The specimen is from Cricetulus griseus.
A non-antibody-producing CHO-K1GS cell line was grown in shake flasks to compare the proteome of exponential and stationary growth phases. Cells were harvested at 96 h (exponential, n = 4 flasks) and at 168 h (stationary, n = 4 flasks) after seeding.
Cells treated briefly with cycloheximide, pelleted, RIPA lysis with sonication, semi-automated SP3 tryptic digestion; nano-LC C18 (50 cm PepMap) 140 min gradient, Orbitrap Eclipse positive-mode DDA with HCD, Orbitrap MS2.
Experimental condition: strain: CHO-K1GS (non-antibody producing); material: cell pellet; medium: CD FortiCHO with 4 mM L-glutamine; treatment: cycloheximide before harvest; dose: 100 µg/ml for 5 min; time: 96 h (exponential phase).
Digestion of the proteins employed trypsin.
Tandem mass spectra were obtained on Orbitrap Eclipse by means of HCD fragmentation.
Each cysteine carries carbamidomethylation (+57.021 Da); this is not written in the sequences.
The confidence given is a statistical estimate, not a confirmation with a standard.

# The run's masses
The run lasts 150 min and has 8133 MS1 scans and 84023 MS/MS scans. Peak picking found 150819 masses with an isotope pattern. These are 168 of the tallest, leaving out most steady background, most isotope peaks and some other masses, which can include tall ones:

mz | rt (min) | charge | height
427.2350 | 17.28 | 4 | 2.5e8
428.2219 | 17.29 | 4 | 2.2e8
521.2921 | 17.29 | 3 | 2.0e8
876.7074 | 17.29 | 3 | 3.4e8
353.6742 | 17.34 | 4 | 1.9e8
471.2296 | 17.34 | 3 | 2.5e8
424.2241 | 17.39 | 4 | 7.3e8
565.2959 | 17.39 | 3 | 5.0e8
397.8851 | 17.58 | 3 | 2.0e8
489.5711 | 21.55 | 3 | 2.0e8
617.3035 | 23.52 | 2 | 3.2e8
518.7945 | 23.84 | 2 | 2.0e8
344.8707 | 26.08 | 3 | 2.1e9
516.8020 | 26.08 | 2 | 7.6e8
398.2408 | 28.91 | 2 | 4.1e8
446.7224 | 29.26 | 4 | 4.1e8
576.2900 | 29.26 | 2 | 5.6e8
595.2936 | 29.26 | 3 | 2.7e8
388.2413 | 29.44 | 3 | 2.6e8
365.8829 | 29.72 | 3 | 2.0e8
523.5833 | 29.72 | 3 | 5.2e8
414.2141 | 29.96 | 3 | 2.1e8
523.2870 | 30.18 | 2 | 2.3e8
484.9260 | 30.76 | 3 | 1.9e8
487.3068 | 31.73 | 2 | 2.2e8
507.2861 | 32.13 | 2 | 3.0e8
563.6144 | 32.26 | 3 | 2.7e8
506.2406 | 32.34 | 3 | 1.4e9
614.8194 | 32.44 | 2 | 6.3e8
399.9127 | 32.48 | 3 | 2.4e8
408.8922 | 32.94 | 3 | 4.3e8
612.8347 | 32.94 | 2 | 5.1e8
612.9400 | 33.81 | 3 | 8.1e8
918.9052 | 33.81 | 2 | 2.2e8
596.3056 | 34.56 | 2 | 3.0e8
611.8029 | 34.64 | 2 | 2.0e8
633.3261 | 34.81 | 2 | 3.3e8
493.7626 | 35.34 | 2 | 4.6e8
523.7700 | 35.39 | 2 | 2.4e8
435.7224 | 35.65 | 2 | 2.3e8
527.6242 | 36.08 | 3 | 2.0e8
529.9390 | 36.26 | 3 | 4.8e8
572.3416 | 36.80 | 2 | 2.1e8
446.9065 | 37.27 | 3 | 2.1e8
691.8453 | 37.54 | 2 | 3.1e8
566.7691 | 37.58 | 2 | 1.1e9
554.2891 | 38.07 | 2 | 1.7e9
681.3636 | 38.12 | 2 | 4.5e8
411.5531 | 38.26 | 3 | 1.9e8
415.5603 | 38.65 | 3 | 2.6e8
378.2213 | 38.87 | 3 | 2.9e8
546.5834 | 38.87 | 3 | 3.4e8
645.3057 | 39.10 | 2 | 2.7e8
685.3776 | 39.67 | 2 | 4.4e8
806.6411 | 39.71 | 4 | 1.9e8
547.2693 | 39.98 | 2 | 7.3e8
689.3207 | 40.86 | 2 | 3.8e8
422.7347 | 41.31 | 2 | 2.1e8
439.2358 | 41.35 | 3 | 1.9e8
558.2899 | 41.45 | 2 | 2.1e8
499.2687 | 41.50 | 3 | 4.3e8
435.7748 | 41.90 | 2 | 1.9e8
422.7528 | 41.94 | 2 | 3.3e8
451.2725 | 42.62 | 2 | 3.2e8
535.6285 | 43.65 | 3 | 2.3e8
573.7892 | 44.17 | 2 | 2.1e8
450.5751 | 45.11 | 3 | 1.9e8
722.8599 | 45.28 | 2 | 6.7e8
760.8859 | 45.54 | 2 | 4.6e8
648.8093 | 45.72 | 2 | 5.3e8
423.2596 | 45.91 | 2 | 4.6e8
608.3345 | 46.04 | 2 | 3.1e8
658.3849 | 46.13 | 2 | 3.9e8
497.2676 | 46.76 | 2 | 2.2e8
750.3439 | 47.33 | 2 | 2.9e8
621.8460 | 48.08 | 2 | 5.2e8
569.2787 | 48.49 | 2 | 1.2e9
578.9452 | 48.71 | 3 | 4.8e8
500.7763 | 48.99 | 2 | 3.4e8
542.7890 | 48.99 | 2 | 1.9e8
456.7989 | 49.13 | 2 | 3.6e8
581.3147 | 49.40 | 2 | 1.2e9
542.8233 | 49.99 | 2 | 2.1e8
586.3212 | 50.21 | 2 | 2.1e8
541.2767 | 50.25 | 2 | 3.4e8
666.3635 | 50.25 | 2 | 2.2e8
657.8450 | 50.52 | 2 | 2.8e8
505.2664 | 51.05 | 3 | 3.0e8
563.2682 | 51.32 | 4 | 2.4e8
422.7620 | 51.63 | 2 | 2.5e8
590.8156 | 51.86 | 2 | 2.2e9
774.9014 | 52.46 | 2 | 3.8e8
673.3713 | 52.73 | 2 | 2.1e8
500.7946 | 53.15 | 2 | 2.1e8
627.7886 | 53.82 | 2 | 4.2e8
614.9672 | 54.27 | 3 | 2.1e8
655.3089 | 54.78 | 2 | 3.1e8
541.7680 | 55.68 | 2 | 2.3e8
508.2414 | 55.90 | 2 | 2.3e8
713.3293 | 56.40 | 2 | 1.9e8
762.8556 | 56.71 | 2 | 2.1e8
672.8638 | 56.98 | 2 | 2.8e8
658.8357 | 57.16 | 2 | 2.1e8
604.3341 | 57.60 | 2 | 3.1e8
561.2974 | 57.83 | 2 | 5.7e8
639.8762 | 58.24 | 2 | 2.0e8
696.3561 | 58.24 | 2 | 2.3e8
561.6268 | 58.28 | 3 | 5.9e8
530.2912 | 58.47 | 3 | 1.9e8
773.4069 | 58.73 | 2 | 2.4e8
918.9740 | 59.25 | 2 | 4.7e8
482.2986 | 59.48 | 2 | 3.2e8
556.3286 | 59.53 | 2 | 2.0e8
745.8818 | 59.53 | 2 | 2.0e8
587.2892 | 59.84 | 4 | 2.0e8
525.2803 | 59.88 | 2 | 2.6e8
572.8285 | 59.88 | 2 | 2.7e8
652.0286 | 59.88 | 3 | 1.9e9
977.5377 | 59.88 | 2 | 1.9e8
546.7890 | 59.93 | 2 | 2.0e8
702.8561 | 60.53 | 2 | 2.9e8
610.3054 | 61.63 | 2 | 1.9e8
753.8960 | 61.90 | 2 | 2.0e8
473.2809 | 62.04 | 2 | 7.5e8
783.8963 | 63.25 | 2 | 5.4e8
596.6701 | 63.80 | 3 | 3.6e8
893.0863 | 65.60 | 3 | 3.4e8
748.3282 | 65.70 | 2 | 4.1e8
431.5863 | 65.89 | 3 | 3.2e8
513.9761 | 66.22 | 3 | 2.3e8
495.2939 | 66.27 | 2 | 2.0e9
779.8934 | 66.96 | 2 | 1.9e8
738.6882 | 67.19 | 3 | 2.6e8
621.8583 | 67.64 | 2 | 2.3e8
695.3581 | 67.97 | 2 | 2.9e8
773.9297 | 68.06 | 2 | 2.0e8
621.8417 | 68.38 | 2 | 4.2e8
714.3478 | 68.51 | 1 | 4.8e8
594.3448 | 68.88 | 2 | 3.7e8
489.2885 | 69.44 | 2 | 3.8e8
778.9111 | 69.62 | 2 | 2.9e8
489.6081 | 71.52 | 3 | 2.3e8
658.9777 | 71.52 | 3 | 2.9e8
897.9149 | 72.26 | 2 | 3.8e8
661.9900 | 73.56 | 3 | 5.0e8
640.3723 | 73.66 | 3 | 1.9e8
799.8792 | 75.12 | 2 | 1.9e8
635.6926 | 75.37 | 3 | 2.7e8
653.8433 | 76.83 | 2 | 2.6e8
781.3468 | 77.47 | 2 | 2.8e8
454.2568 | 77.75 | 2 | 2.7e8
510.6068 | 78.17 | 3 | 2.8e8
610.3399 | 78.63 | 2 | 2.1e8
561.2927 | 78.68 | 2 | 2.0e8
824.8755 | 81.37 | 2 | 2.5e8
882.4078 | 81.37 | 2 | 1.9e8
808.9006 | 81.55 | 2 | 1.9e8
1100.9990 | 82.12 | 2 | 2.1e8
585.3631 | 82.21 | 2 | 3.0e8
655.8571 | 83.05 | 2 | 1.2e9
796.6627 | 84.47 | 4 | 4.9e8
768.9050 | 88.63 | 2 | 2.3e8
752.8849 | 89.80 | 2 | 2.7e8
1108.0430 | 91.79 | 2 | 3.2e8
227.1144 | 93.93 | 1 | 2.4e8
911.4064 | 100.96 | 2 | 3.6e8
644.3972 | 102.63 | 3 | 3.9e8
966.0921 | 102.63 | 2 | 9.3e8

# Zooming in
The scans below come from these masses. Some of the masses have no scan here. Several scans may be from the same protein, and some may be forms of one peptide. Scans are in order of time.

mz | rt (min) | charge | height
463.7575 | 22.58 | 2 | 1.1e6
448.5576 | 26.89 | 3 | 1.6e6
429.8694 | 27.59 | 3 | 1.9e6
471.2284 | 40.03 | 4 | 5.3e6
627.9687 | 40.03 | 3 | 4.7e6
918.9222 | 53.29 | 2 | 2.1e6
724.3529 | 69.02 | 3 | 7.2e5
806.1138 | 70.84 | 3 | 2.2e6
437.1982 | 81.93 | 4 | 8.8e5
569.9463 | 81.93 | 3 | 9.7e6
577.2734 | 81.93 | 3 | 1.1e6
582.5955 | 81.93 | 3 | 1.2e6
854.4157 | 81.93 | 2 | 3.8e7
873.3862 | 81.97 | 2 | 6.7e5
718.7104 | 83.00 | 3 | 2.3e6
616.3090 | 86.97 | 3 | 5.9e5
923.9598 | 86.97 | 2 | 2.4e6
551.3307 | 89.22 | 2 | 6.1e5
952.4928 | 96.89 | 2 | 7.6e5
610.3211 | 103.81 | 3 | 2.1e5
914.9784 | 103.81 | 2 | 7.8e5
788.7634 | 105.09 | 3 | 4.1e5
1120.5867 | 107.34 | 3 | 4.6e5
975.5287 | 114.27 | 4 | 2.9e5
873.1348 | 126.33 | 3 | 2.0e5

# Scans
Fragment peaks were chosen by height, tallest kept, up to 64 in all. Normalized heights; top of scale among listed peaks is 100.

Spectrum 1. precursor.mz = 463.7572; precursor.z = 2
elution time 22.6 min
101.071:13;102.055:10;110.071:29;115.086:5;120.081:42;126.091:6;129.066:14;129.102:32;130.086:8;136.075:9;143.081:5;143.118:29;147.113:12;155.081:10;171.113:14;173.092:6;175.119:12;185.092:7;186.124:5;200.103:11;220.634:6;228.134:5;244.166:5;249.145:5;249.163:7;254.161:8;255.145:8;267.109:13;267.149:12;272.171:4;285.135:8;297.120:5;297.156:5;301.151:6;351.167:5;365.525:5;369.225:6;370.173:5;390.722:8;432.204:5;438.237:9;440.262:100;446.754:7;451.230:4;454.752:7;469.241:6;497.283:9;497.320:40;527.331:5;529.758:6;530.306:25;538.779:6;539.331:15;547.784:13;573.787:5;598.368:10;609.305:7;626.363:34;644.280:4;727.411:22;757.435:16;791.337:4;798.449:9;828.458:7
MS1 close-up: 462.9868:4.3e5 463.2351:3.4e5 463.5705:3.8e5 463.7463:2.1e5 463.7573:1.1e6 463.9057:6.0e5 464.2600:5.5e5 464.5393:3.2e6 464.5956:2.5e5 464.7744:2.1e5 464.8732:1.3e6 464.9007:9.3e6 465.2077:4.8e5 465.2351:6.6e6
Ranked matches:
- GAATSVPAPR [very high]
Source protein: N-acylneuraminate cytidylyltransferase (A0A8C2MX34)
Identified fragments:
440.26,y(4)
626.36,y(6)
727.41,y(7)
539.33,y(5)
129.07,b(2)
101.07,a(2)
175.12,y(1)
200.10,b(3)
798.45,y(8)
254.16,y(2)-18
390.72,y(8)-18^2
255.15,y(2)-17
454.75,precursor-18^2
301.15,b(4)
469.24,b(6)-18
370.17,b(5)-18
272.17,y(2)
Further peaks fit a co-eluting peptide: FFHETETPRPK (3+), giving y(1) 147.11, y(2) 244.17, b(3) 432.20, y(4) 497.32, y(5) 598.37, b(6) 791.34, y(7) 828.46

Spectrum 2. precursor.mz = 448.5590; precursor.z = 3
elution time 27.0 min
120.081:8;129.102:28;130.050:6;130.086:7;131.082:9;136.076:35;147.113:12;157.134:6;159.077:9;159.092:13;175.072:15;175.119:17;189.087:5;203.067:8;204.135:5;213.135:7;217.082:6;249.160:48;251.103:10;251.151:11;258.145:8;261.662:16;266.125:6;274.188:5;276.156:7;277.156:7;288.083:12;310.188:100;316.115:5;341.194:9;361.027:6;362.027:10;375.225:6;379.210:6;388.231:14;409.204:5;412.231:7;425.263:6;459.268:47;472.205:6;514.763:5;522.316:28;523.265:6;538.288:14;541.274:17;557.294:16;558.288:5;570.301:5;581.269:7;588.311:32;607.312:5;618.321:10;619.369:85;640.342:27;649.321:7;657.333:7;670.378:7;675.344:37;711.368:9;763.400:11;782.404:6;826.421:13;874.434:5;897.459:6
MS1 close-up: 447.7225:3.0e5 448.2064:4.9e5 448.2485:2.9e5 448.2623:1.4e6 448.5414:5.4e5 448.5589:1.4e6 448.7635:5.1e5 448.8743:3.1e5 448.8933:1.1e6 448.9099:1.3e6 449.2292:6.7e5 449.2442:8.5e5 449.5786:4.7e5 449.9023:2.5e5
Ranked matches:
- DSLHQPQYVEK [very high]
Source protein: ubiquitinyl hydrolase 1 (Usp9x, A0A8C2MVQ0)
Identified fragments:
136.08,imm(Y)
129.10,y(1)-18
175.07,a(2)
538.29,y(4)
147.11,y(1)
763.40,y(6)
203.07,b(2)
258.15,y(2)-18
130.09,y(1)-17
276.16,y(2)
581.27,b(5)
649.32,y(5)-17
375.23,y(3)
514.76,y(8)^2
874.43,y(7)-17
Further peaks fit a co-eluting peptide: IKGEELSEANVR (3+), giving y(1) 175.12, y(2) 274.19, y(3) 388.23, y(4) 459.27, b(5) 557.29, y(5) 588.31, b(6) 670.38, y(6) 675.34

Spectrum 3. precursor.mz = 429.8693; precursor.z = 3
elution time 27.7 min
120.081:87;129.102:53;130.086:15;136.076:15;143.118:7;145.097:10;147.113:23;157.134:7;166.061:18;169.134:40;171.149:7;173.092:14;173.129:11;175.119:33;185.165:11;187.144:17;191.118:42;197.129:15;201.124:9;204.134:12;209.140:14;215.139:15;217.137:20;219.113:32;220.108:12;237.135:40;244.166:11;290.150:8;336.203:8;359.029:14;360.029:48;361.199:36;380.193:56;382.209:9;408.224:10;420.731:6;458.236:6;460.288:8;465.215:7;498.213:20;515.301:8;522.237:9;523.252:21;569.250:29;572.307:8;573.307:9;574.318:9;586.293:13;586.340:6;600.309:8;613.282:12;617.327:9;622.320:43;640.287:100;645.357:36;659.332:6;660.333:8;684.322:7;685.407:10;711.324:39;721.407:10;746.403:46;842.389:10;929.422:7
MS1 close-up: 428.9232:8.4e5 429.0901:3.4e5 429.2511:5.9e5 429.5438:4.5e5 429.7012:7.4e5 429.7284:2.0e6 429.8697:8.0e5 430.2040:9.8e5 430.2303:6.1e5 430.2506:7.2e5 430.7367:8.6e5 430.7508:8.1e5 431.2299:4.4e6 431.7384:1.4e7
Ranked matches:
- LMNSGTAHDWR [high]
Source protein: Transcription initiation factor TFIID subunit 2 (LOC113830752, A0A9J7JYI6)
Identified fragments:
361.20,y(2)
175.12,y(1)
217.14,a(2)
613.28,y(4)
842.39,y(7)
522.24,y(9)^2
684.32,y(5)
465.22,y(8)^2
929.42,y(8)

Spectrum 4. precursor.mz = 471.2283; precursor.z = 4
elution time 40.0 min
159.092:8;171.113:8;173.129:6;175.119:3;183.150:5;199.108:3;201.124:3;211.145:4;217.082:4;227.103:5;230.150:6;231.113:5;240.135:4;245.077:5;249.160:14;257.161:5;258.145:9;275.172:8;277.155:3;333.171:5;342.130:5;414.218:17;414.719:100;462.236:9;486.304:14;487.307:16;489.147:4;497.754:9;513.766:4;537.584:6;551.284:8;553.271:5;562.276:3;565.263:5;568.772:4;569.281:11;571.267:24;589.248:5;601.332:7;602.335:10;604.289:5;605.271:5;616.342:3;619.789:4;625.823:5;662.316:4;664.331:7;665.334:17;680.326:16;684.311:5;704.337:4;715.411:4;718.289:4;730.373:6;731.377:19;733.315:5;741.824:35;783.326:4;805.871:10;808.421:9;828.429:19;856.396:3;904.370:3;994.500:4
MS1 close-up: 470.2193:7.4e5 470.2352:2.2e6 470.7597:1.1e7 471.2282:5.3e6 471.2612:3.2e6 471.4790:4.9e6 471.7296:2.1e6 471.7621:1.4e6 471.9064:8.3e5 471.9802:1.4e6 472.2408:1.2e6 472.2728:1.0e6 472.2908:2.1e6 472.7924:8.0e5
Ranked matches:
- AVTKDEDEWKEFEQK [very high]
Source protein: Protein CDV3 homolog isoform X5 (Cdv3, A0A9J7G167)
Identified fragments:
741.82,y(11)^2
571.27,y(13)^3
680.33,y(5)
805.87,y(12)^2
258.15,b(5)^2
808.42,y(6)
497.75,y(7)^2
171.11,b(2)
551.28,y(4)
159.09,imm(W)
275.17,y(2)
537.58,y(12)^3
733.32,y(11)-17^2
604.29,y(14)^3
684.31,y(10)^2
553.27,y(8)-18^2
257.16,y(2)-18
619.79,y(9)^2
994.50,y(7)
489.15,internal-DEDE
662.32,y(5)-18
856.40,y(13)^2
562.28,y(8)^2

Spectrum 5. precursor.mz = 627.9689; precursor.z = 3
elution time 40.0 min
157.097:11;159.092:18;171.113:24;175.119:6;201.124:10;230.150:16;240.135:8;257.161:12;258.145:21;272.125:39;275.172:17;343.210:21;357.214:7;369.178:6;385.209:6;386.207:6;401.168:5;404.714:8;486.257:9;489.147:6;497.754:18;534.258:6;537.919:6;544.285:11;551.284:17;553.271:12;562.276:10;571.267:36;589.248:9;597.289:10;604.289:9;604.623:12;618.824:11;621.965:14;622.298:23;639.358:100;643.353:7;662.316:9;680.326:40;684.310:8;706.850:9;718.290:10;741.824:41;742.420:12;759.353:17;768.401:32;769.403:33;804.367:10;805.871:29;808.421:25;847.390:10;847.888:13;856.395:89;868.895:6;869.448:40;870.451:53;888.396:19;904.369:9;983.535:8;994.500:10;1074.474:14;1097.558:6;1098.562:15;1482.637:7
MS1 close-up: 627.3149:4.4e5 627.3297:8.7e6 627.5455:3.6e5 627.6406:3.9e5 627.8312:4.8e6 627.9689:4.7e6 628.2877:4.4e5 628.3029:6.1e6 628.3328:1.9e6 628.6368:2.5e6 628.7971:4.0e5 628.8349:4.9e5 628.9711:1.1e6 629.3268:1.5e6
Same neutral mass as scan 4, in a different charge state and at about the same time. The peaks in common include scan 4's y(7)^2, y(8)^2, y(10)^2, y(11)^2, y(12)^2, y(13)^2, y(13)^3 and y(14)^3.
Ranked matches:
- AVTKDEDEWKEFEQK [very high]
Source protein: Protein CDV3 homolog isoform X5 (Cdv3, A0A9J7G167)
Identified fragments:
856.40,y(13)^2
741.82,y(11)^2
680.33,y(5)
571.27,y(13)^3
805.87,y(12)^2
808.42,y(6)
171.11,b(2)
622.30,precursor-17^3
258.15,b(5)^2
888.40,b(8)
497.75,y(7)^2
159.09,imm(W)
275.17,y(2)
551.28,y(4)
759.35,b(7)
230.15,internal-TK
621.97,precursor-18^3
1074.47,b(9)
847.89,y(13)-17^2
553.27,y(8)-18^2
257.16,y(2)-18
604.62,y(14)^3 isotope
847.39,y(13)-18^2
994.50,y(7)
562.28,y(8)^2
804.37,b(13)^2
201.12,internal-VT
662.32,y(5)-18
604.29,y(14)^3
404.71,y(6)^2
684.31,y(10)^2
1482.64,y(11)
534.26,y(4)-17
386.21,y(3)-18
489.15,internal-DEDE
Further peaks fit a co-eluting peptide: GVDLTEPAQPAR (2+), giving b(2) 157.10, y(1) 175.12, b(3) 272.13, y(3) 343.21, b(4) 385.21, b(5) 486.26, y(6) 639.36, y(7) 768.40, y(8) 869.45, y(10) 1097.56

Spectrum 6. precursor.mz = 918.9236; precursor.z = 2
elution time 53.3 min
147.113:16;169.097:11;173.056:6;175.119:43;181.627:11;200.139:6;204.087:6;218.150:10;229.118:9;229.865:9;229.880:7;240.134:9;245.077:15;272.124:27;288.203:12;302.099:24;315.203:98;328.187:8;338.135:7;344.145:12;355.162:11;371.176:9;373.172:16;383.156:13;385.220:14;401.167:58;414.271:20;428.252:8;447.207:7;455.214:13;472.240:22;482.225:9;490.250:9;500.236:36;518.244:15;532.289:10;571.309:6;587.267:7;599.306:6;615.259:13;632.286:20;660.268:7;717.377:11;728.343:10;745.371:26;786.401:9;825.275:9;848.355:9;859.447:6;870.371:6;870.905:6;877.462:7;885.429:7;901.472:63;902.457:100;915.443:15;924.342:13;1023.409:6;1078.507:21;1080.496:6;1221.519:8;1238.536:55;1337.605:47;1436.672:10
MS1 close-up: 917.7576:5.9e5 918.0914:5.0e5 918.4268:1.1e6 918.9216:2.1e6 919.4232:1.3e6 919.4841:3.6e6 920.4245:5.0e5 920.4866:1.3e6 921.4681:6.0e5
Ranked matches:
- VGDEVVCYEENEVPAK [very high]
Source protein: Translation initiation factor IF-2, mitochondrial (Mtif2, A0A061IMM1)
Identified fragments:
315.20,y(3)
401.17,b(4)
1238.54,y(10)
1337.61,y(11)
500.24,b(5)
272.12,b(3)
302.10,internal-GDE
472.24,a(5)
1078.51,y(9)
414.27,y(4)
373.17,a(4)
147.11,y(1)
915.44,y(8)
245.08,internal-DE
383.16,b(4)-18
344.15,internal-DEV
169.10,internal-PA
218.15,y(2)
1436.67,y(12)
482.23,b(5)-18
229.12,internal-EV
786.40,y(7)
1221.52,y(10)-17
328.19,internal-EVV
571.31,a(6)
173.06,internal-GD
599.31,b(6)
200.14,y(2)-18

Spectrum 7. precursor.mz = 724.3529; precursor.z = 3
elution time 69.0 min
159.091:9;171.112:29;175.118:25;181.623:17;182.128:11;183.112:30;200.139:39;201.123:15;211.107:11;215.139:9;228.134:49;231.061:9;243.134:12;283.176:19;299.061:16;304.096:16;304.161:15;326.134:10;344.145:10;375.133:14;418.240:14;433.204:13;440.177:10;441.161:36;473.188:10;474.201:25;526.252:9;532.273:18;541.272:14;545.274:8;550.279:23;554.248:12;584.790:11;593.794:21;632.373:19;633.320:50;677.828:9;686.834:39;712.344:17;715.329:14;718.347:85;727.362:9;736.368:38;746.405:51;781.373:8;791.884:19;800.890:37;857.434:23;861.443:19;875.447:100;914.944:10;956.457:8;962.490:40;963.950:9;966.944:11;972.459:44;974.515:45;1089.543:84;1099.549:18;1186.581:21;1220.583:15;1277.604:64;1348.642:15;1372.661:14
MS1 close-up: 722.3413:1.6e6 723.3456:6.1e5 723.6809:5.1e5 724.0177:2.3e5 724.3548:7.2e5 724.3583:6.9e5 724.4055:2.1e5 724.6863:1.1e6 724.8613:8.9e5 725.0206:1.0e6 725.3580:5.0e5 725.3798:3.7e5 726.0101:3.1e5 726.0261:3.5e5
Ranked matches:
- QVDDLEVWSHTNDTIGSVR [very high]
Source protein: ubiquitinyl hydrolase 1 (Usp9x, A0A8C2MVQ0)
Identified fragments:
718.35,precursor-18^3
228.13,b(2)
972.46,y(17)^2
962.49,y(9)
686.83,y(12)^2
200.14,a(2)
736.37,y(13)^2
800.89,y(14)^2
441.16,b(4)-17
171.11,internal-IG
175.12,y(1)
857.43,y(15)^2
550.28,y(10)^2
1186.58,y(11)
593.79,y(11)^2
632.37,y(6)
791.88,y(14)-18^2
861.44,y(8)
1099.55,y(10)
1372.66,y(12)
418.24,y(4)
541.27,y(10)-18^2
554.25,b(5)-17
243.13,internal-LE
211.11,b(2)-17
584.79,y(11)-18^2
914.94,y(16)^2
473.19,internal-DDLE
326.13,b(3)-17
440.18,b(4)-18
344.15,internal-DDL
727.36,y(13)-18^2
677.83,y(12)-18^2
231.06,internal-DD
215.14,internal-TI
159.09,imm(W)
963.95,y(17)-17^2
781.37,b(7)-18

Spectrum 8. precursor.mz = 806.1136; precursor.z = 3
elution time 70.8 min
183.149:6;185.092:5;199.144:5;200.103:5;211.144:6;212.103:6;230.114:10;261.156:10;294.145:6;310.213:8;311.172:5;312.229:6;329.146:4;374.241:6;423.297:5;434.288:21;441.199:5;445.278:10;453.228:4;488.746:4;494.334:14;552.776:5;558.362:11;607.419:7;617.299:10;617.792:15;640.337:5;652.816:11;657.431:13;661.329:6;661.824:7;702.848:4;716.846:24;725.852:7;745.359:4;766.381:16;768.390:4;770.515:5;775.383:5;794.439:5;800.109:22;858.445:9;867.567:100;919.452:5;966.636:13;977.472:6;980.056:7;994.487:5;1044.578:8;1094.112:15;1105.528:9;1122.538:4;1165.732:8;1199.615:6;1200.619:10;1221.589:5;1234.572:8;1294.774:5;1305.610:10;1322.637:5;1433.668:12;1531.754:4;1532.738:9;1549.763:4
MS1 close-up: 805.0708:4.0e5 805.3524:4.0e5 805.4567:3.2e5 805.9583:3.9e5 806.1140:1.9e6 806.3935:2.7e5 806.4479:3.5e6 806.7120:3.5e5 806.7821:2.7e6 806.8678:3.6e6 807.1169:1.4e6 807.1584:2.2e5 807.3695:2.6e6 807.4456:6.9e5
Ranked matches:
- QTVESIQHAQEAQVPIVLAINK [very high]
Source protein: Translation initiation factor IF-2, mitochondrial (Mtif2, A0A061IMM1)
Identified fragments:
867.57,y(8)
716.85,b(13)-18^2
800.11,precursor-18^3
434.29,y(8)^2
766.38,b(14)-18^2
1094.11,y(20)^2
617.79,b(11)-17^2
494.33,internal-PIVLA
657.43,y(6)
966.64,y(9)
1433.67,b(13)-17
558.36,y(5)
652.82,b(12)-18^2
617.30,b(11)-18^2
230.11,b(2)
1305.61,b(12)-17
445.28,y(4)
261.16,y(2)
1532.74,b(14)-17
1105.53,b(10)-17
310.21,internal-VPI
1044.58,y(19)^2
1234.57,b(11)-17
1165.73,y(11)
725.85,b(13)^2
661.82,b(12)^2
980.06,y(18)^2
607.42,internal-PIVLAI
374.24,y(3)
212.10,b(2)-18
211.14,internal-PI
977.47,b(9)-17
183.15,internal-PI-28
311.17,b(3)-18
770.52,y(7)
552.78,b(10)-18^2
200.10,internal-AQ
640.34,b(6)-18
1294.77,y(12)
423.30,internal-PIVL
775.38,b(14)^2
441.20,b(4)-17
1322.64,b(12)
488.75,b(9)-18^2
1531.75,b(14)-18
329.15,internal-AQE
1549.76,b(14)
768.39,b(7)-18
453.23,b(8)-18^2
Further peaks fit a co-eluting peptide: VVLVNNILQNAQER (2+), giving b(2) 199.14, b(3) 312.23, y(6) 745.36, y(7) 858.45, y(10) 1199.62

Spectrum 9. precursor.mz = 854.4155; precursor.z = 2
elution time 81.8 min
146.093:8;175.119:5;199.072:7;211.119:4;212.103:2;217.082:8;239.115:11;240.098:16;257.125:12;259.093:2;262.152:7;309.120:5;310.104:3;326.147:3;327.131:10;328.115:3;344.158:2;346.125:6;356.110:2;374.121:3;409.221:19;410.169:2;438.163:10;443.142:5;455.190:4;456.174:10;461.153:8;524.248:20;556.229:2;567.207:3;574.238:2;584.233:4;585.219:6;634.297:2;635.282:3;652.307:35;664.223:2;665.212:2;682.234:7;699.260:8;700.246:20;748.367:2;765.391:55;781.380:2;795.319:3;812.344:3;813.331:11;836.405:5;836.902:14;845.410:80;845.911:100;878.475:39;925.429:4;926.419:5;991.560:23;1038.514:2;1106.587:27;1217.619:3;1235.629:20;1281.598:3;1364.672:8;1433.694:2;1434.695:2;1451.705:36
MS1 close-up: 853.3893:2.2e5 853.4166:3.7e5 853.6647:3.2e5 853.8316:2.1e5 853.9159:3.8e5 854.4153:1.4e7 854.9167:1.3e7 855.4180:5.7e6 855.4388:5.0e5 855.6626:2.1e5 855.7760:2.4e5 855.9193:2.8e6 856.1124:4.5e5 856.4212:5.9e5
Ranked matches:
- QQSEEDLLLQDFSR [very high]
Source protein: Translocon-associated protein subunit gamma (Ssr3, A0A3L7IIR3)
Identified fragments:
845.91,precursor-18^2 isotope
845.41,precursor-18^2
765.39,y(6)
878.48,y(7)
1451.71,y(12)
652.31,y(5)
1106.59,y(9)
991.56,y(8)
700.25,b(6)-17
1235.63,y(10)
524.25,y(4)
409.22,y(3)
240.10,b(2)-17
257.13,b(2)
239.12,b(2)-18
813.33,b(7)-17
327.13,b(3)-17
456.17,b(4)-17
1364.67,y(11)
699.26,b(6)-18
217.08,internal-SE
461.15,internal-SEED
199.07,internal-SE-18
262.15,y(2)
585.22,b(5)-17
346.13,internal-SEE
175.12,y(1)
926.42,b(8)-17
455.19,b(4)-18
925.43,b(8)-18
584.23,b(5)-18
326.15,b(3)-18
635.28,y(5)-17
812.34,b(7)-18
1217.62,y(10)-18
374.12,internal-EED
328.12,internal-SEE-18
1281.60,b(11)-18
344.16,b(3)
356.11,internal-EED-18
634.30,y(5)-18
748.37,y(6)-17
259.09,internal-EE
1038.51,b(9)-18
1434.70,y(12)-18 isotope
1433.69,y(12)-18
781.38,y(13)-18^2

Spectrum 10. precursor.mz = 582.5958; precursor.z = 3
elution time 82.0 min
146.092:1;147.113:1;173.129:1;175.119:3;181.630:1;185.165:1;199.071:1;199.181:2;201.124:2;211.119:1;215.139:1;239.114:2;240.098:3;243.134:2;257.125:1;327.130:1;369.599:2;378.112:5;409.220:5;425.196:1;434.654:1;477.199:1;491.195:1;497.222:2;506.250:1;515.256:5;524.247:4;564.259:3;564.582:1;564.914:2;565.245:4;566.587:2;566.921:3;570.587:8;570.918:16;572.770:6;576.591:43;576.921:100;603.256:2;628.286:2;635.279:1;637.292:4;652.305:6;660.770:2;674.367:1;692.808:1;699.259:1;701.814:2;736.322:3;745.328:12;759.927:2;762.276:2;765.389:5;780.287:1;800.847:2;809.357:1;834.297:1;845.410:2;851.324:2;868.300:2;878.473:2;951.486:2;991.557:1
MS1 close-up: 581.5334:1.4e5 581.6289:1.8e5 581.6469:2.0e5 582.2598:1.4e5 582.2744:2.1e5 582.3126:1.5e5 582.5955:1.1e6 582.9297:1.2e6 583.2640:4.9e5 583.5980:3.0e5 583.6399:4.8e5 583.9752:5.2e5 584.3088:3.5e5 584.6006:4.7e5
Against scan 9, the neutral mass is about 37.95 Da heavier. Shared peaks include scan 9's b(2), y(1), y(3), y(4), y(5), y(6), y(7) and y(8).
Ranked matches:
- QQSEEDLLLQDFSR, carrying a calcium ion in place of two protons (+37.947 Da) at an undetermined site [high]
Source protein: Translocon-associated protein subunit gamma (Ssr3, A0A3L7IIR3)
Identified fragments:
576.92,precursor-17^3
576.59,precursor-18^3
745.33,y(12)^2
572.77,y(9)^2
652.31,y(5)
409.22,y(3)
765.39,y(6)
524.25,y(4)
637.29,y(10)^2
175.12,y(1)
240.10,b(2)-17
736.32,y(12)-18^2
564.26,y(9)-17^2
628.29,y(10)-18^2
800.85,y(13)-17^2
239.11,b(2)-18
878.47,y(7)
497.22,y(12)^3
701.81,y(11)^2
868.30,b(7)
991.56,y(8)
809.36,y(13)^2
257.13,b(2)
327.13,b(3)-17
635.28,y(5)-17
692.81,y(11)-18^2

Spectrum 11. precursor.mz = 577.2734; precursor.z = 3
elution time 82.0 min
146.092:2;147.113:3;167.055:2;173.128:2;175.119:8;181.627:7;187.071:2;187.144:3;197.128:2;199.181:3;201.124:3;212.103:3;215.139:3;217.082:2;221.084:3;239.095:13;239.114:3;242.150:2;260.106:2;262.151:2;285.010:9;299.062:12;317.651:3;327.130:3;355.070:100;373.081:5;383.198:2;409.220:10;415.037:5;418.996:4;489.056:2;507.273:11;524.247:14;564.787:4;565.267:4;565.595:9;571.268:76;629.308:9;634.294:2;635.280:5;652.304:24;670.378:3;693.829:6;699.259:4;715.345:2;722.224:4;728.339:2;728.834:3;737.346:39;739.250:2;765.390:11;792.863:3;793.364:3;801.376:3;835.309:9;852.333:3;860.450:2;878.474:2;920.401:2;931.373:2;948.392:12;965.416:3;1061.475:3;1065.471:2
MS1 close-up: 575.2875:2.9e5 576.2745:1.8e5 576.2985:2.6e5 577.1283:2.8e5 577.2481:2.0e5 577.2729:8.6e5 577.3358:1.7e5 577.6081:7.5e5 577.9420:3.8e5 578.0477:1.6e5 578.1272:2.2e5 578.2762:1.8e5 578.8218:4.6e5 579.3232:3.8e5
Against scan 9, the neutral mass is about 21.98 Da heavier. Recurring here: scan 9's y(1), y(2), y(3), y(4), y(5), y(6) and y(7).
Ranked matches:
- QQSEEDLLLQDFSR with a sodium ion in place of a proton (+21.982 Da); the site is not settled [high]
Source protein: Translocon-associated protein subunit gamma (Ssr3, A0A3L7IIR3)
Identified fragments:
571.27,precursor-18^3
737.35,y(12)^2
652.30,y(5)
524.25,y(4)
948.39,b(8)-17
765.39,y(6)
409.22,y(3)
835.31,b(7)-17
629.31,y(10)^2
175.12,y(1)
693.83,y(11)^2
635.28,y(5)-17
722.22,b(6)-17
564.79,y(9)^2
317.65,y(5)-18^2
793.36,y(13)-17^2 isotope
852.33,b(7)
965.42,b(8)
327.13,b(3)-17
792.86,y(13)-17^2
1061.48,b(9)-17
801.38,y(13)^2
239.11,b(2)-18
728.83,y(12)-17^2
878.47,y(7)
262.15,y(2)
634.29,y(5)-18
383.20,y(6)^2
242.15,internal-LQ
739.25,b(6)
728.34,y(12)-18^2
217.08,internal-SE

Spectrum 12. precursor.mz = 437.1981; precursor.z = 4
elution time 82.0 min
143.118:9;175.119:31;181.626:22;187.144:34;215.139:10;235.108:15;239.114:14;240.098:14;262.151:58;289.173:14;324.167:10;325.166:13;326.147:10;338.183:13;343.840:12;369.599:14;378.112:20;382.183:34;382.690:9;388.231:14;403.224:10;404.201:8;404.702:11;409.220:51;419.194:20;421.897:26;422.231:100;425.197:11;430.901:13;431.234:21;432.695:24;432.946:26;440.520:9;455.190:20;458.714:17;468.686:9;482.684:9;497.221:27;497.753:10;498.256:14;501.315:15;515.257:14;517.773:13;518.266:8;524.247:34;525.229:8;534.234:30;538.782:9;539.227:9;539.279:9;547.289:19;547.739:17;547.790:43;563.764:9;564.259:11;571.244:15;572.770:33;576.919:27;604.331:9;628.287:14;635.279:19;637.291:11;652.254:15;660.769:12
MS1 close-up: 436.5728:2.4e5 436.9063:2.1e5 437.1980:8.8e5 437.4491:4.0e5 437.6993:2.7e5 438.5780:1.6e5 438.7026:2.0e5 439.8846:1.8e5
The same neutral mass and time as scan 10, whose y(3), y(4), y(9)^2, y(10)^2 and y(12)^3 recur. So it is probably the same peptide, although on its own this scan gives no match.
Ranked matches: unknown

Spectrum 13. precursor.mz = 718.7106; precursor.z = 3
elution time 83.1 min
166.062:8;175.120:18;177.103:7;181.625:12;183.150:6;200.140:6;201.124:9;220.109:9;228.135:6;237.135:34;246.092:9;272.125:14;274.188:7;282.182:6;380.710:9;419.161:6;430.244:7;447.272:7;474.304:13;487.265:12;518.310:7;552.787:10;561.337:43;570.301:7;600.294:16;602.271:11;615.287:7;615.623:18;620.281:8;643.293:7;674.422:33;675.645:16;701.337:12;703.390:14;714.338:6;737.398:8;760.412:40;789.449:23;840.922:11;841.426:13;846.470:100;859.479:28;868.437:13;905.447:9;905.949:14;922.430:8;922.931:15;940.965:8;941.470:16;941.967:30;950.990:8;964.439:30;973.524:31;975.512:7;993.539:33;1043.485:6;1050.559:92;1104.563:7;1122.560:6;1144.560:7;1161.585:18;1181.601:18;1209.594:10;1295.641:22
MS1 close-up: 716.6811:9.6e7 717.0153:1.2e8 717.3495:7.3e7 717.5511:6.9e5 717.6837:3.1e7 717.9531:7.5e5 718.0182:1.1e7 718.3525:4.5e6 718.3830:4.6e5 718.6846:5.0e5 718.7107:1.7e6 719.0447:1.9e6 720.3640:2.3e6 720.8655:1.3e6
Ranked matches:
- VHPLAGQGVNMGFGDISSLVR [very high]
Source protein: Ubiquinone biosynthesis monooxygenase COQ6, mitochondrial (Coq6, A0A8C2QP73)
Identified fragments:
846.47,y(8)
1050.56,y(10)
561.34,y(5)
760.41,b(8)
237.14,b(2)
674.42,y(6)
993.54,y(9)
973.52,b(10)
941.97,b(19)^2 2nd isotope
859.48,b(9)
789.45,y(7)
1295.64,y(12)
175.12,y(1)
1181.60,y(11)
1161.59,b(12)
941.47,b(19)^2 isotope
703.39,b(7)
474.30,y(4)
487.27,b(10)^2
552.79,b(11)^2
246.09,internal-NM
380.71,b(8)^2
201.12,internal-IS
940.97,b(19)^2
950.99,y(19)-17^2
1104.56,b(11)
1144.56,b(12)-17
518.31,b(5)
447.27,b(4)
430.24,b(9)^2
274.19,y(2)
282.18,internal-PLA

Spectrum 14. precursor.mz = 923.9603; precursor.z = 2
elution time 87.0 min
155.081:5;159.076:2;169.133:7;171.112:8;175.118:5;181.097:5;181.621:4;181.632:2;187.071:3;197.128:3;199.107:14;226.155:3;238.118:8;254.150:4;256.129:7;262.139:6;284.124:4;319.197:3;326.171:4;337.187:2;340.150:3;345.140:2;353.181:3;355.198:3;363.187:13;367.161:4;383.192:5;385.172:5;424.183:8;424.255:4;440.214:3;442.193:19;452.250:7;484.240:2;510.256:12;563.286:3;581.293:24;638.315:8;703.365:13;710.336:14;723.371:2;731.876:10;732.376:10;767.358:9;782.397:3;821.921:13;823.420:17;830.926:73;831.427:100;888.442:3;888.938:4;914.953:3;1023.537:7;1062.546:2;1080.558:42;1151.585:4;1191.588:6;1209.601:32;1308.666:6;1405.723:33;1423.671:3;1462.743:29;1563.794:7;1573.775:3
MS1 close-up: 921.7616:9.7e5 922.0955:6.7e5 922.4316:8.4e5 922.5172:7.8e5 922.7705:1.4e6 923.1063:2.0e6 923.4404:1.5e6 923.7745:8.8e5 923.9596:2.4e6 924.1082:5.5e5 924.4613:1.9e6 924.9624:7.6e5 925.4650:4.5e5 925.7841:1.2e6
Ranked matches:
- ADPTGPVEGTVIEAFTDK [very high]
Source protein: Translation initiation factor IF-2, mitochondrial (Mtif2, A0A061IMM1)
Identified fragments:
831.43,y(16)^2 isotope
830.93,y(16)^2
1080.56,y(10)
1405.72,y(13)
1209.60,y(11)
1462.74,y(14)
581.29,y(5)
442.19,b(5)
823.42,y(7)
199.11,internal-PT
710.34,y(6)
703.37,y(13)^2
821.92,y(16)-18^2
363.19,y(3)
510.26,y(4)
732.38,y(14)^2 isotope
731.88,y(14)^2
767.36,b(8)
638.32,b(7)
171.11,internal-PT-28
424.18,b(5)-18
1563.79,y(15)
256.13,a(3)
452.25,internal-PTGPV
1023.54,y(9)
169.13,internal-PV-28
1308.67,y(12)
1191.59,y(11)-18
262.14,y(2)
383.19,internal-GPVE
385.17,b(4)
155.08,internal-GP
181.10,internal-PT-18
254.15,internal-GPV
284.12,b(3)
367.16,b(4)-18
326.17,internal-PVE
888.94,y(17)^2 isotope
782.40,y(15)^2
355.20,internal-TGPV
197.13,internal-PV
187.07,b(2)
914.95,precursor-18^2
353.18,internal-PTGP
563.29,y(5)-18
888.44,y(17)^2
1062.55,y(10)-18
159.08,a(2)
484.24,internal-PVEGT

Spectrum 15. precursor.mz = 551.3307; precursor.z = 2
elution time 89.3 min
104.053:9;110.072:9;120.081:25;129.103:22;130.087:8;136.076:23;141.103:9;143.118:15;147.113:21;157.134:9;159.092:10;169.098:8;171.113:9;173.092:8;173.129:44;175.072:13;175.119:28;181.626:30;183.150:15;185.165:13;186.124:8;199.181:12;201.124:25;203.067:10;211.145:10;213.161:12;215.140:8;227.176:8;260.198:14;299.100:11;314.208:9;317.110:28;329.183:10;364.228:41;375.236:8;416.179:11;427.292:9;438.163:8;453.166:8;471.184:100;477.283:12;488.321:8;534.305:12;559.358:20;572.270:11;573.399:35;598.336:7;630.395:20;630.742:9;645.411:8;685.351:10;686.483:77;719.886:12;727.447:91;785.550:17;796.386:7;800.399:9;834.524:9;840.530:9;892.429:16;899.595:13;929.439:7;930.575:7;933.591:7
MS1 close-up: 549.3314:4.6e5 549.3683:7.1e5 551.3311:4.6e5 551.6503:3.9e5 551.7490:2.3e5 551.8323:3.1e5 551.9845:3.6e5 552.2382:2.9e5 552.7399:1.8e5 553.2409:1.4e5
Ranked matches:
- DSNVLSIIIK [very high]
Source protein: Translation initiation factor IF-2, mitochondrial (Mtif2, A0A061IMM1)
Identified fragments:
686.48,y(6)
573.40,y(5)
317.11,b(3)
129.10,y(1)-18
147.11,y(1)
785.55,y(7)
260.20,y(2)
899.60,y(8)
175.07,a(2)
299.10,b(3)-18
416.18,b(4)
203.07,b(2)
314.21,internal-LSI
427.29,internal-LSII
130.09,y(1)-17
Further peaks fit a co-eluting peptide: SLEQNIQLPAALLSR (3+), giving y(1) 175.12, b(2) 201.12, y(3) 375.24, y(4) 488.32, y(5) 559.36, b(5) 572.27, y(6) 630.40, b(6) 685.35, y(7) 727.45, y(8) 840.53

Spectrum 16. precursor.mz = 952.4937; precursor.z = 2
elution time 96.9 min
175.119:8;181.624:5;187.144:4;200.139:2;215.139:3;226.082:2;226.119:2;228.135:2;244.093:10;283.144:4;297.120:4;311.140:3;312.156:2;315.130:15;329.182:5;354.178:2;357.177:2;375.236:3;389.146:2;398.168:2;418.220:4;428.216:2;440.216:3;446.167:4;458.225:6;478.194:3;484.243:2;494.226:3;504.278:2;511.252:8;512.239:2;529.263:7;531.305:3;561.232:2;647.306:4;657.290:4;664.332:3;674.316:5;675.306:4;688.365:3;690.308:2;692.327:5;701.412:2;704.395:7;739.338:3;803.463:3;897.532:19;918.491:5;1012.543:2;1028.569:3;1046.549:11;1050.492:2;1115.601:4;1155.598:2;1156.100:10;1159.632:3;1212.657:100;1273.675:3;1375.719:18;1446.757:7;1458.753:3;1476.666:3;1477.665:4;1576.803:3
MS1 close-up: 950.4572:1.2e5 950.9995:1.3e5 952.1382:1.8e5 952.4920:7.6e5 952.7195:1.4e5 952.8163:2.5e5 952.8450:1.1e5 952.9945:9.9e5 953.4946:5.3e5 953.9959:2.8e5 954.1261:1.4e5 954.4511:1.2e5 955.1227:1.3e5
Ranked matches:
- TLNEAYPSMPVGIIGWR [very high]
Source protein: Translation initiation factor IF-2, mitochondrial (Mtif2, A0A061IMM1)
Identified fragments:
1212.66,y(11)
897.53,y(8)
1375.72,y(12)
315.13,internal-NEA
244.09,internal-NE
511.25,b(5)-18
175.12,y(1)
1446.76,y(13)
529.26,b(5)
458.23,b(4)
329.18,b(3)
692.33,b(6)
674.32,b(6)-18
1115.60,y(10)
187.14,a(2)
675.31,b(6)-17
418.22,y(3)
297.12,internal-NEA-18
664.33,a(6)
215.14,b(2)
531.31,y(4)
1028.57,y(9)
440.22,b(4)-18
478.19,internal-NEAY
688.37,y(12)^2
701.41,y(6)
512.24,b(5)-17
228.14,internal-LN
357.18,internal-LNE
226.08,internal-NE-18
428.22,internal-LNEA
200.14,internal-LN-28
312.16,b(3)-17
Further peaks fit a co-eluting peptide: FYEPQQGSIYLAGQNIQDVSLESLR (3+), giving b(2) 311.14, y(3) 375.24, y(4) 504.28, y(6) 704.40, y(7) 803.46, y(8) 918.49, y(9) 1046.55, b(9) 1050.49, y(10) 1159.63, y(11) 1273.68, y(13) 1458.75

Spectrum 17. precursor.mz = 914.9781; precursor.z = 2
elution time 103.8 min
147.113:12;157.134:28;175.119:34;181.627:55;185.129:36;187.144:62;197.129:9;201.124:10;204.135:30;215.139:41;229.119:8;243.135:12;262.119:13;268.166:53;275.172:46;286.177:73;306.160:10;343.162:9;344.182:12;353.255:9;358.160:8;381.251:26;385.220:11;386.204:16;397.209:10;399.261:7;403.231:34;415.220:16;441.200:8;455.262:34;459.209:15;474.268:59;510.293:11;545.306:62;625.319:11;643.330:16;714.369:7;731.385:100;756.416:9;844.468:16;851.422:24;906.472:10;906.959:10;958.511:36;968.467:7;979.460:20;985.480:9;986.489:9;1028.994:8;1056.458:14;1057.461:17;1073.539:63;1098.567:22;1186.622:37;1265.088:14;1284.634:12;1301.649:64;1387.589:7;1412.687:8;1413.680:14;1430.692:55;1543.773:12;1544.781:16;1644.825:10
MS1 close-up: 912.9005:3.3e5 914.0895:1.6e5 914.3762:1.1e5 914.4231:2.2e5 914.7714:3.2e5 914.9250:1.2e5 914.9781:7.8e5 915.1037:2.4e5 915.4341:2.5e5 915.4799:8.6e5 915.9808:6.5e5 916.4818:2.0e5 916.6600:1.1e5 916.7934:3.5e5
Ranked matches:
- ALTLEDLDNIWAAQAGK [very high]
Source protein: ubiquitinyl hydrolase 1 (Usp9x, A0A8C2MVQ0)
Identified fragments:
731.39,y(7)
286.18,b(3)
1301.65,y(12)
1073.54,y(10)
545.31,y(6)
187.14,internal-LT-28
474.27,y(5)
1430.69,y(13)
268.17,b(3)-18
275.17,y(3)
215.14,internal-LT
1186.62,y(11)
185.13,b(2)
958.51,y(9)
403.23,y(4)
204.14,y(2)
157.13,a(2)
381.25,b(4)-18
1098.57,b(10)
844.47,y(8)
1544.78,y(14) isotope
643.33,b(6)
386.20,y(4)-17
459.21,internal-TLED
1413.68,y(13)-18 isotope
344.18,internal-TLE
1543.77,y(14)
243.14,internal-LE
147.11,y(1)
510.29,b(5)-18
385.22,y(4)-18
625.32,b(6)-18
1644.83,y(15)
201.12,internal-DL-28
906.47,precursor-17^2
986.49,b(9) isotope
343.16,internal-LDN
756.42,b(7)
985.48,b(9)
197.13,internal-LT-18
1412.69,y(13)-18
229.12,internal-DL
358.16,internal-LED
968.47,b(9)-17
399.26,b(4)

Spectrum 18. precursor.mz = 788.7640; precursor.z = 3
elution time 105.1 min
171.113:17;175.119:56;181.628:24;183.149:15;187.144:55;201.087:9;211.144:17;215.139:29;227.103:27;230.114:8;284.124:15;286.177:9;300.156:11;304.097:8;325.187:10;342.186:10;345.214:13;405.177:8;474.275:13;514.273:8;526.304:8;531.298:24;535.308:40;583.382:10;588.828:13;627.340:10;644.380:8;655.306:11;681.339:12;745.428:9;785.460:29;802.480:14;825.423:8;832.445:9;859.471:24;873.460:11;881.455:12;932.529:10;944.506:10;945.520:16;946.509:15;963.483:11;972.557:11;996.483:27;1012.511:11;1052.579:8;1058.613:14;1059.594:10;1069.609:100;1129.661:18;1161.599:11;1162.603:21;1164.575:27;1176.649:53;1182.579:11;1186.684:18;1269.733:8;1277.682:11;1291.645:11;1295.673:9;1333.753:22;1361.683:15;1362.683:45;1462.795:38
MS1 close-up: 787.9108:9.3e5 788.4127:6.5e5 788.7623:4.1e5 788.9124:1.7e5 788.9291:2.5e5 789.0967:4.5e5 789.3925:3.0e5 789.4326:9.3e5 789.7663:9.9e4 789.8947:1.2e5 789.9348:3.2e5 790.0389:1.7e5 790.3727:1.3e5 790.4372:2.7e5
Ranked matches:
- PLMPNQSIDVSLPLNTLGPVMK [very high]
Source protein: AP complex subunit beta (Ap2b1, A0A061HW92)
Identified fragments:
1069.61,y(10)
535.31,y(10)^2
1164.58,b(11)-18
996.48,b(9)
859.47,y(8)
531.30,y(5)
211.14,b(2)
183.15,a(2)
474.28,y(4)
681.34,b(6)
881.46,b(8)
972.56,y(9)
655.31,internal-PNQSID
1182.58,b(11)
325.19,internal-PLN
342.19,b(3)
1295.67,b(12)
745.43,y(7)
526.30,y(10)-18^2
1269.73,y(12)
1052.58,y(10)-17
644.38,y(6)
514.27,y(5)-17

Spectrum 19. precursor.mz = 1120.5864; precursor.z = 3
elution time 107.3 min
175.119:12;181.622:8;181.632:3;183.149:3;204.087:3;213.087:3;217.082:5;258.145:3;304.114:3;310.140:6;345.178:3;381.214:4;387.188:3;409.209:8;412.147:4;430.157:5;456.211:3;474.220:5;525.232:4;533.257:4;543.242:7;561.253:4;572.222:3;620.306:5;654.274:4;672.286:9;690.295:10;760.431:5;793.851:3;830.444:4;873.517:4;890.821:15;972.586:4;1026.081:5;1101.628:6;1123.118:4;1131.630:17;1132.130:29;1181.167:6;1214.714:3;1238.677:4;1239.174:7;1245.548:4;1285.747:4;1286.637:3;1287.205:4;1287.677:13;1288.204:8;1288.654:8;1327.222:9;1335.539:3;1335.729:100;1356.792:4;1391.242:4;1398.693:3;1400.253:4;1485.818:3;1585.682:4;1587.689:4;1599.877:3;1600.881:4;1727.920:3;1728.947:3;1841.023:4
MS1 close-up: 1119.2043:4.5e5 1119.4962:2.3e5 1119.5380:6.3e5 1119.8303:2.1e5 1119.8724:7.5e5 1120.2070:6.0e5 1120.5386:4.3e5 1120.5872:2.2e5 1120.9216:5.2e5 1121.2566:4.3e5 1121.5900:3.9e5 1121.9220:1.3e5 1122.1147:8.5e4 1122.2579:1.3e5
Ranked matches:
- SESSGLEPPDVPNPILQNEAALEVLQESIKR [very high]
Source protein: TAF5-like RNA polymerase II p300/CBP-associated factor-associated factor 65 kDa subunit 5L (Taf5l, A0A8C2QDH0)
Identified fragments:
1335.73,y(24)^2
1132.13,y(20)^2 isotope
1131.63,y(20)^2
175.12,y(1)
690.30,b(7)
672.29,b(7)-18
1327.22,y(24)-17^2
409.21,internal-PPDV
543.24,b(6)-18
1239.17,y(22)^2 isotope
1181.17,y(21)^2
1101.63,y(9)
310.14,internal-PPD
1026.08,y(18)^2
217.08,b(2)
620.31,internal-PPDVPN
760.43,y(6)
430.16,b(5)-18
1391.24,y(25)-18^2
1287.21,y(23)^2
1841.02,y(16)
972.59,y(8)
1400.25,y(25)^2
1238.68,y(22)^2
561.25,b(6)
873.52,y(7)
533.26,a(6)
1285.75,y(11)
1600.88,y(14) isotope
1356.79,y(12)
1123.12,y(20)-17^2
1485.82,y(13)
258.15,internal-SGL
1727.92,y(15)
387.19,internal-SGLE
1599.88,y(14)
213.09,internal-PD
1214.71,y(10)
345.18,internal-SSGL
304.11,b(3)

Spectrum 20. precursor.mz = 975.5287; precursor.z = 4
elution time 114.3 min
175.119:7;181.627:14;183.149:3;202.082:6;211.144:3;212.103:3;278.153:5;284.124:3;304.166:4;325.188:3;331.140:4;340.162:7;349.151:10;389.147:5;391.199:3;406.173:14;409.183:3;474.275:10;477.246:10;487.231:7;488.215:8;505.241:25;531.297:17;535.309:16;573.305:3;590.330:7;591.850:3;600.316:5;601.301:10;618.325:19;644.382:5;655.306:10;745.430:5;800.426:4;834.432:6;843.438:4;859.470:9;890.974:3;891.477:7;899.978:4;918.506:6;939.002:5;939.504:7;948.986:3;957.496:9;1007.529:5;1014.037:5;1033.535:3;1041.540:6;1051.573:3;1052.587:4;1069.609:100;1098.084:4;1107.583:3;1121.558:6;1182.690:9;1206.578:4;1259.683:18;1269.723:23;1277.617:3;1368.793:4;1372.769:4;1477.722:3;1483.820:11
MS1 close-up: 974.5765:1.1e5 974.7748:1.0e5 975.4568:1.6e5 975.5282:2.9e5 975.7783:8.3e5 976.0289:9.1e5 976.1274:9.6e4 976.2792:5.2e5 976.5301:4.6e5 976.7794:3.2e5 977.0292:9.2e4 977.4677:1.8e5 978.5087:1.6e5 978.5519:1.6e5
Against scan 18, the neutral mass is about 1534.82 Da heavier. Recurring here: that scan's y(4), y(5), y(6), y(7), y(8), y(10), y(10)^2 and y(12).
Ranked matches:
- NSFGVIPSTPLAIHTPLMPNQSIDVSLPLNTLGPVMK [high]
Source protein: AP complex subunit beta (Ap2b1, A0A061HW92)
Identified fragments:
1069.61,y(10)
505.24,b(5)
1269.72,y(12)
618.33,b(6)
531.30,y(5)
535.31,y(10)^2
406.17,b(4)
1483.82,y(14)
349.15,b(3)
474.28,y(4)
477.25,a(5)
655.31,internal-PNQSID
601.30,b(6)-17
1182.69,y(11)
859.47,y(8)
488.22,b(5)-17
939.50,b(18)^2 isotope
487.23,b(5)-18
590.33,a(6)
340.16,internal-PNQ
202.08,b(2)
600.32,b(6)-18
939.00,b(18)^2
644.38,y(6)
389.15,b(4)-17
278.15,y(2)
745.43,y(7)
1052.59,y(10)-17
304.17,internal-FGV
331.14,b(3)-18
1368.79,y(13)
391.20,internal-SFGV
183.15,internal-IP-28
325.19,internal-PLN
211.14,internal-IP
591.85,y(11)^2
212.10,internal-PN

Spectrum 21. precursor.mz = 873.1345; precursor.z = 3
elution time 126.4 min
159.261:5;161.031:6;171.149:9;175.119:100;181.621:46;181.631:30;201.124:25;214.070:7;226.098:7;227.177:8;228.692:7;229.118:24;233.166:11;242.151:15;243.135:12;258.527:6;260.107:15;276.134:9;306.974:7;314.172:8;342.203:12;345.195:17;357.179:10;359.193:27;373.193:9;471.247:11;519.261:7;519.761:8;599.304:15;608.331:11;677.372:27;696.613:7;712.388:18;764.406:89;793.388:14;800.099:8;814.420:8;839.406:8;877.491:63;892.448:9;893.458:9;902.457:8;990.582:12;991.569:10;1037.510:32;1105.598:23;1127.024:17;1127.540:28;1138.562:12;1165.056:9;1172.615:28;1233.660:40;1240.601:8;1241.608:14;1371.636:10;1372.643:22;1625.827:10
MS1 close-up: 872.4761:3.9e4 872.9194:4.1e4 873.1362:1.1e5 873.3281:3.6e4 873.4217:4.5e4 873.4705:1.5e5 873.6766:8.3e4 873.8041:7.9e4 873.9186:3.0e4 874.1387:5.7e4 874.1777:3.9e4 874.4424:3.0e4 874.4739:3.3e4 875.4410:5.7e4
Ranked matches:
- DIIEQLQTTQTIQDILSNFQLR [very high]
Source protein: TAF5-like RNA polymerase II p300/CBP-associated factor-associated factor 65 kDa subunit 5L (Taf5l, A0A8C2QDH0)
Identified fragments:
175.12,y(1)
764.41,y(6)
877.49,y(7)
1233.66,y(10)
677.37,y(5)
201.12,a(2)
229.12,b(2)
1105.60,y(9)
712.39,b(6)
599.30,b(5)
242.15,internal-QL
243.14,internal-IE
342.20,b(3)
990.58,y(8)
608.33,y(10)-18^2
471.25,b(4)
357.18,internal-IQD
276.13,internal-FQ
227.18,internal-II

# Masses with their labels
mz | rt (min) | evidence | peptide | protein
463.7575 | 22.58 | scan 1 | GAATSVPAPR | N-acylneuraminate cytidylyltransferase (A0A8C2MX34)
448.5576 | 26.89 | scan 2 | DSLHQPQYVEK | Usp9x
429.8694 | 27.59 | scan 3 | LMNSGTAHDWR | Transcription initiation factor TFIID subunit 2 (A0A9J7JYI6)
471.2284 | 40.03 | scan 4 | AVTKDEDEWKEFEQK | Cdv3
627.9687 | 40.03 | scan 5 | AVTKDEDEWKEFEQK | Cdv3
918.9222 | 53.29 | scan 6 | VGDEVVCYEENEVPAK | Mtif2
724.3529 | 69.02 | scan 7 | QVDDLEVWSHTNDTIGSVR | Usp9x
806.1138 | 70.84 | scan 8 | QTVESIQHAQEAQVPIVLAINK | Mtif2
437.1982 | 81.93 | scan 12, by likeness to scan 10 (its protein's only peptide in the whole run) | QQSEEDLLLQDFSR and a calcium ion in place of two protons (+37.947 Da), position not fixed by the fragments | Ssr3 (rests on one peptide)
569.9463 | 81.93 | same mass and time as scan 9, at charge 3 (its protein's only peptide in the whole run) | QQSEEDLLLQDFSR | Ssr3 (rests on one peptide)
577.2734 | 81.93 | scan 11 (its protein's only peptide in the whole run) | QQSEEDLLLQDFSR with a sodium ion in place of a proton (+21.982 Da); the site is not settled | Ssr3 (rests on one peptide)
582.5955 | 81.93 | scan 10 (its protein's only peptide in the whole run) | QQSEEDLLLQDFSR and a calcium ion in place of two protons (+37.947 Da), position not fixed by the fragments | Ssr3 (rests on one peptide)
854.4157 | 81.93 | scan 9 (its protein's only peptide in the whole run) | QQSEEDLLLQDFSR | Ssr3 (rests on one peptide)
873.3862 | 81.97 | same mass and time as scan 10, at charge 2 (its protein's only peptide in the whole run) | QQSEEDLLLQDFSR with a calcium ion in place of two protons (+37.947 Da); the site is not settled | Ssr3 (rests on one peptide)
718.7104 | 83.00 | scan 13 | VHPLAGQGVNMGFGDISSLVR | Coq6
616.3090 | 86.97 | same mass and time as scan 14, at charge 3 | ADPTGPVEGTVIEAFTDK | Mtif2
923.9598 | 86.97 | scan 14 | ADPTGPVEGTVIEAFTDK | Mtif2
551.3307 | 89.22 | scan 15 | DSNVLSIIIK | Mtif2
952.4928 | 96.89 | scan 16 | TLNEAYPSMPVGIIGWR | Mtif2
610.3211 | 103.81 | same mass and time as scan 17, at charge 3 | ALTLEDLDNIWAAQAGK | Usp9x
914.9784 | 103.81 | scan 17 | ALTLEDLDNIWAAQAGK | Usp9x
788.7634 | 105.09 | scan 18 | PLMPNQSIDVSLPLNTLGPVMK | Ap2b1
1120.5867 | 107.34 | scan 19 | SESSGLEPPDVPNPILQNEAALEVLQESIKR | Taf5l
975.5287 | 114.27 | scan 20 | NSFGVIPSTPLAIHTPLMPNQSIDVSLPLNTLGPVMK | Ap2b1
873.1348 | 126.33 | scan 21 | DIIEQLQTTQTIQDILSNFQLR | Taf5l

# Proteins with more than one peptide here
- Scans 2, 7 and 17: 3 peptides of ubiquitinyl hydrolase 1 (Usp9x, A0A8C2MVQ0). These scans cover residues 402-412, 425-441 and 903-921 of its 2558 residues.
- Scans 6, 8, 14, 15 and 16: 5 peptides of Translation initiation factor IF-2, mitochondrial (Mtif2, A0A061IMM1). These scans cover residues 275-296, 356-373, 413-429, 519-528 and 712-727 of its 734 residues.
- Scans 18 and 20: 2 peptides of AP complex subunit beta (Ap2b1, A0A061HW92). These scans cover residues 774-810 of its 951 residues.
- Scans 19 and 21: 2 peptides of TAF5-like RNA polymerase II p300/CBP-associated factor-associated factor 65 kDa subunit 5L (Taf5l, A0A8C2QDH0). These scans cover residues 135-156 and 218-248 of its 589 residues.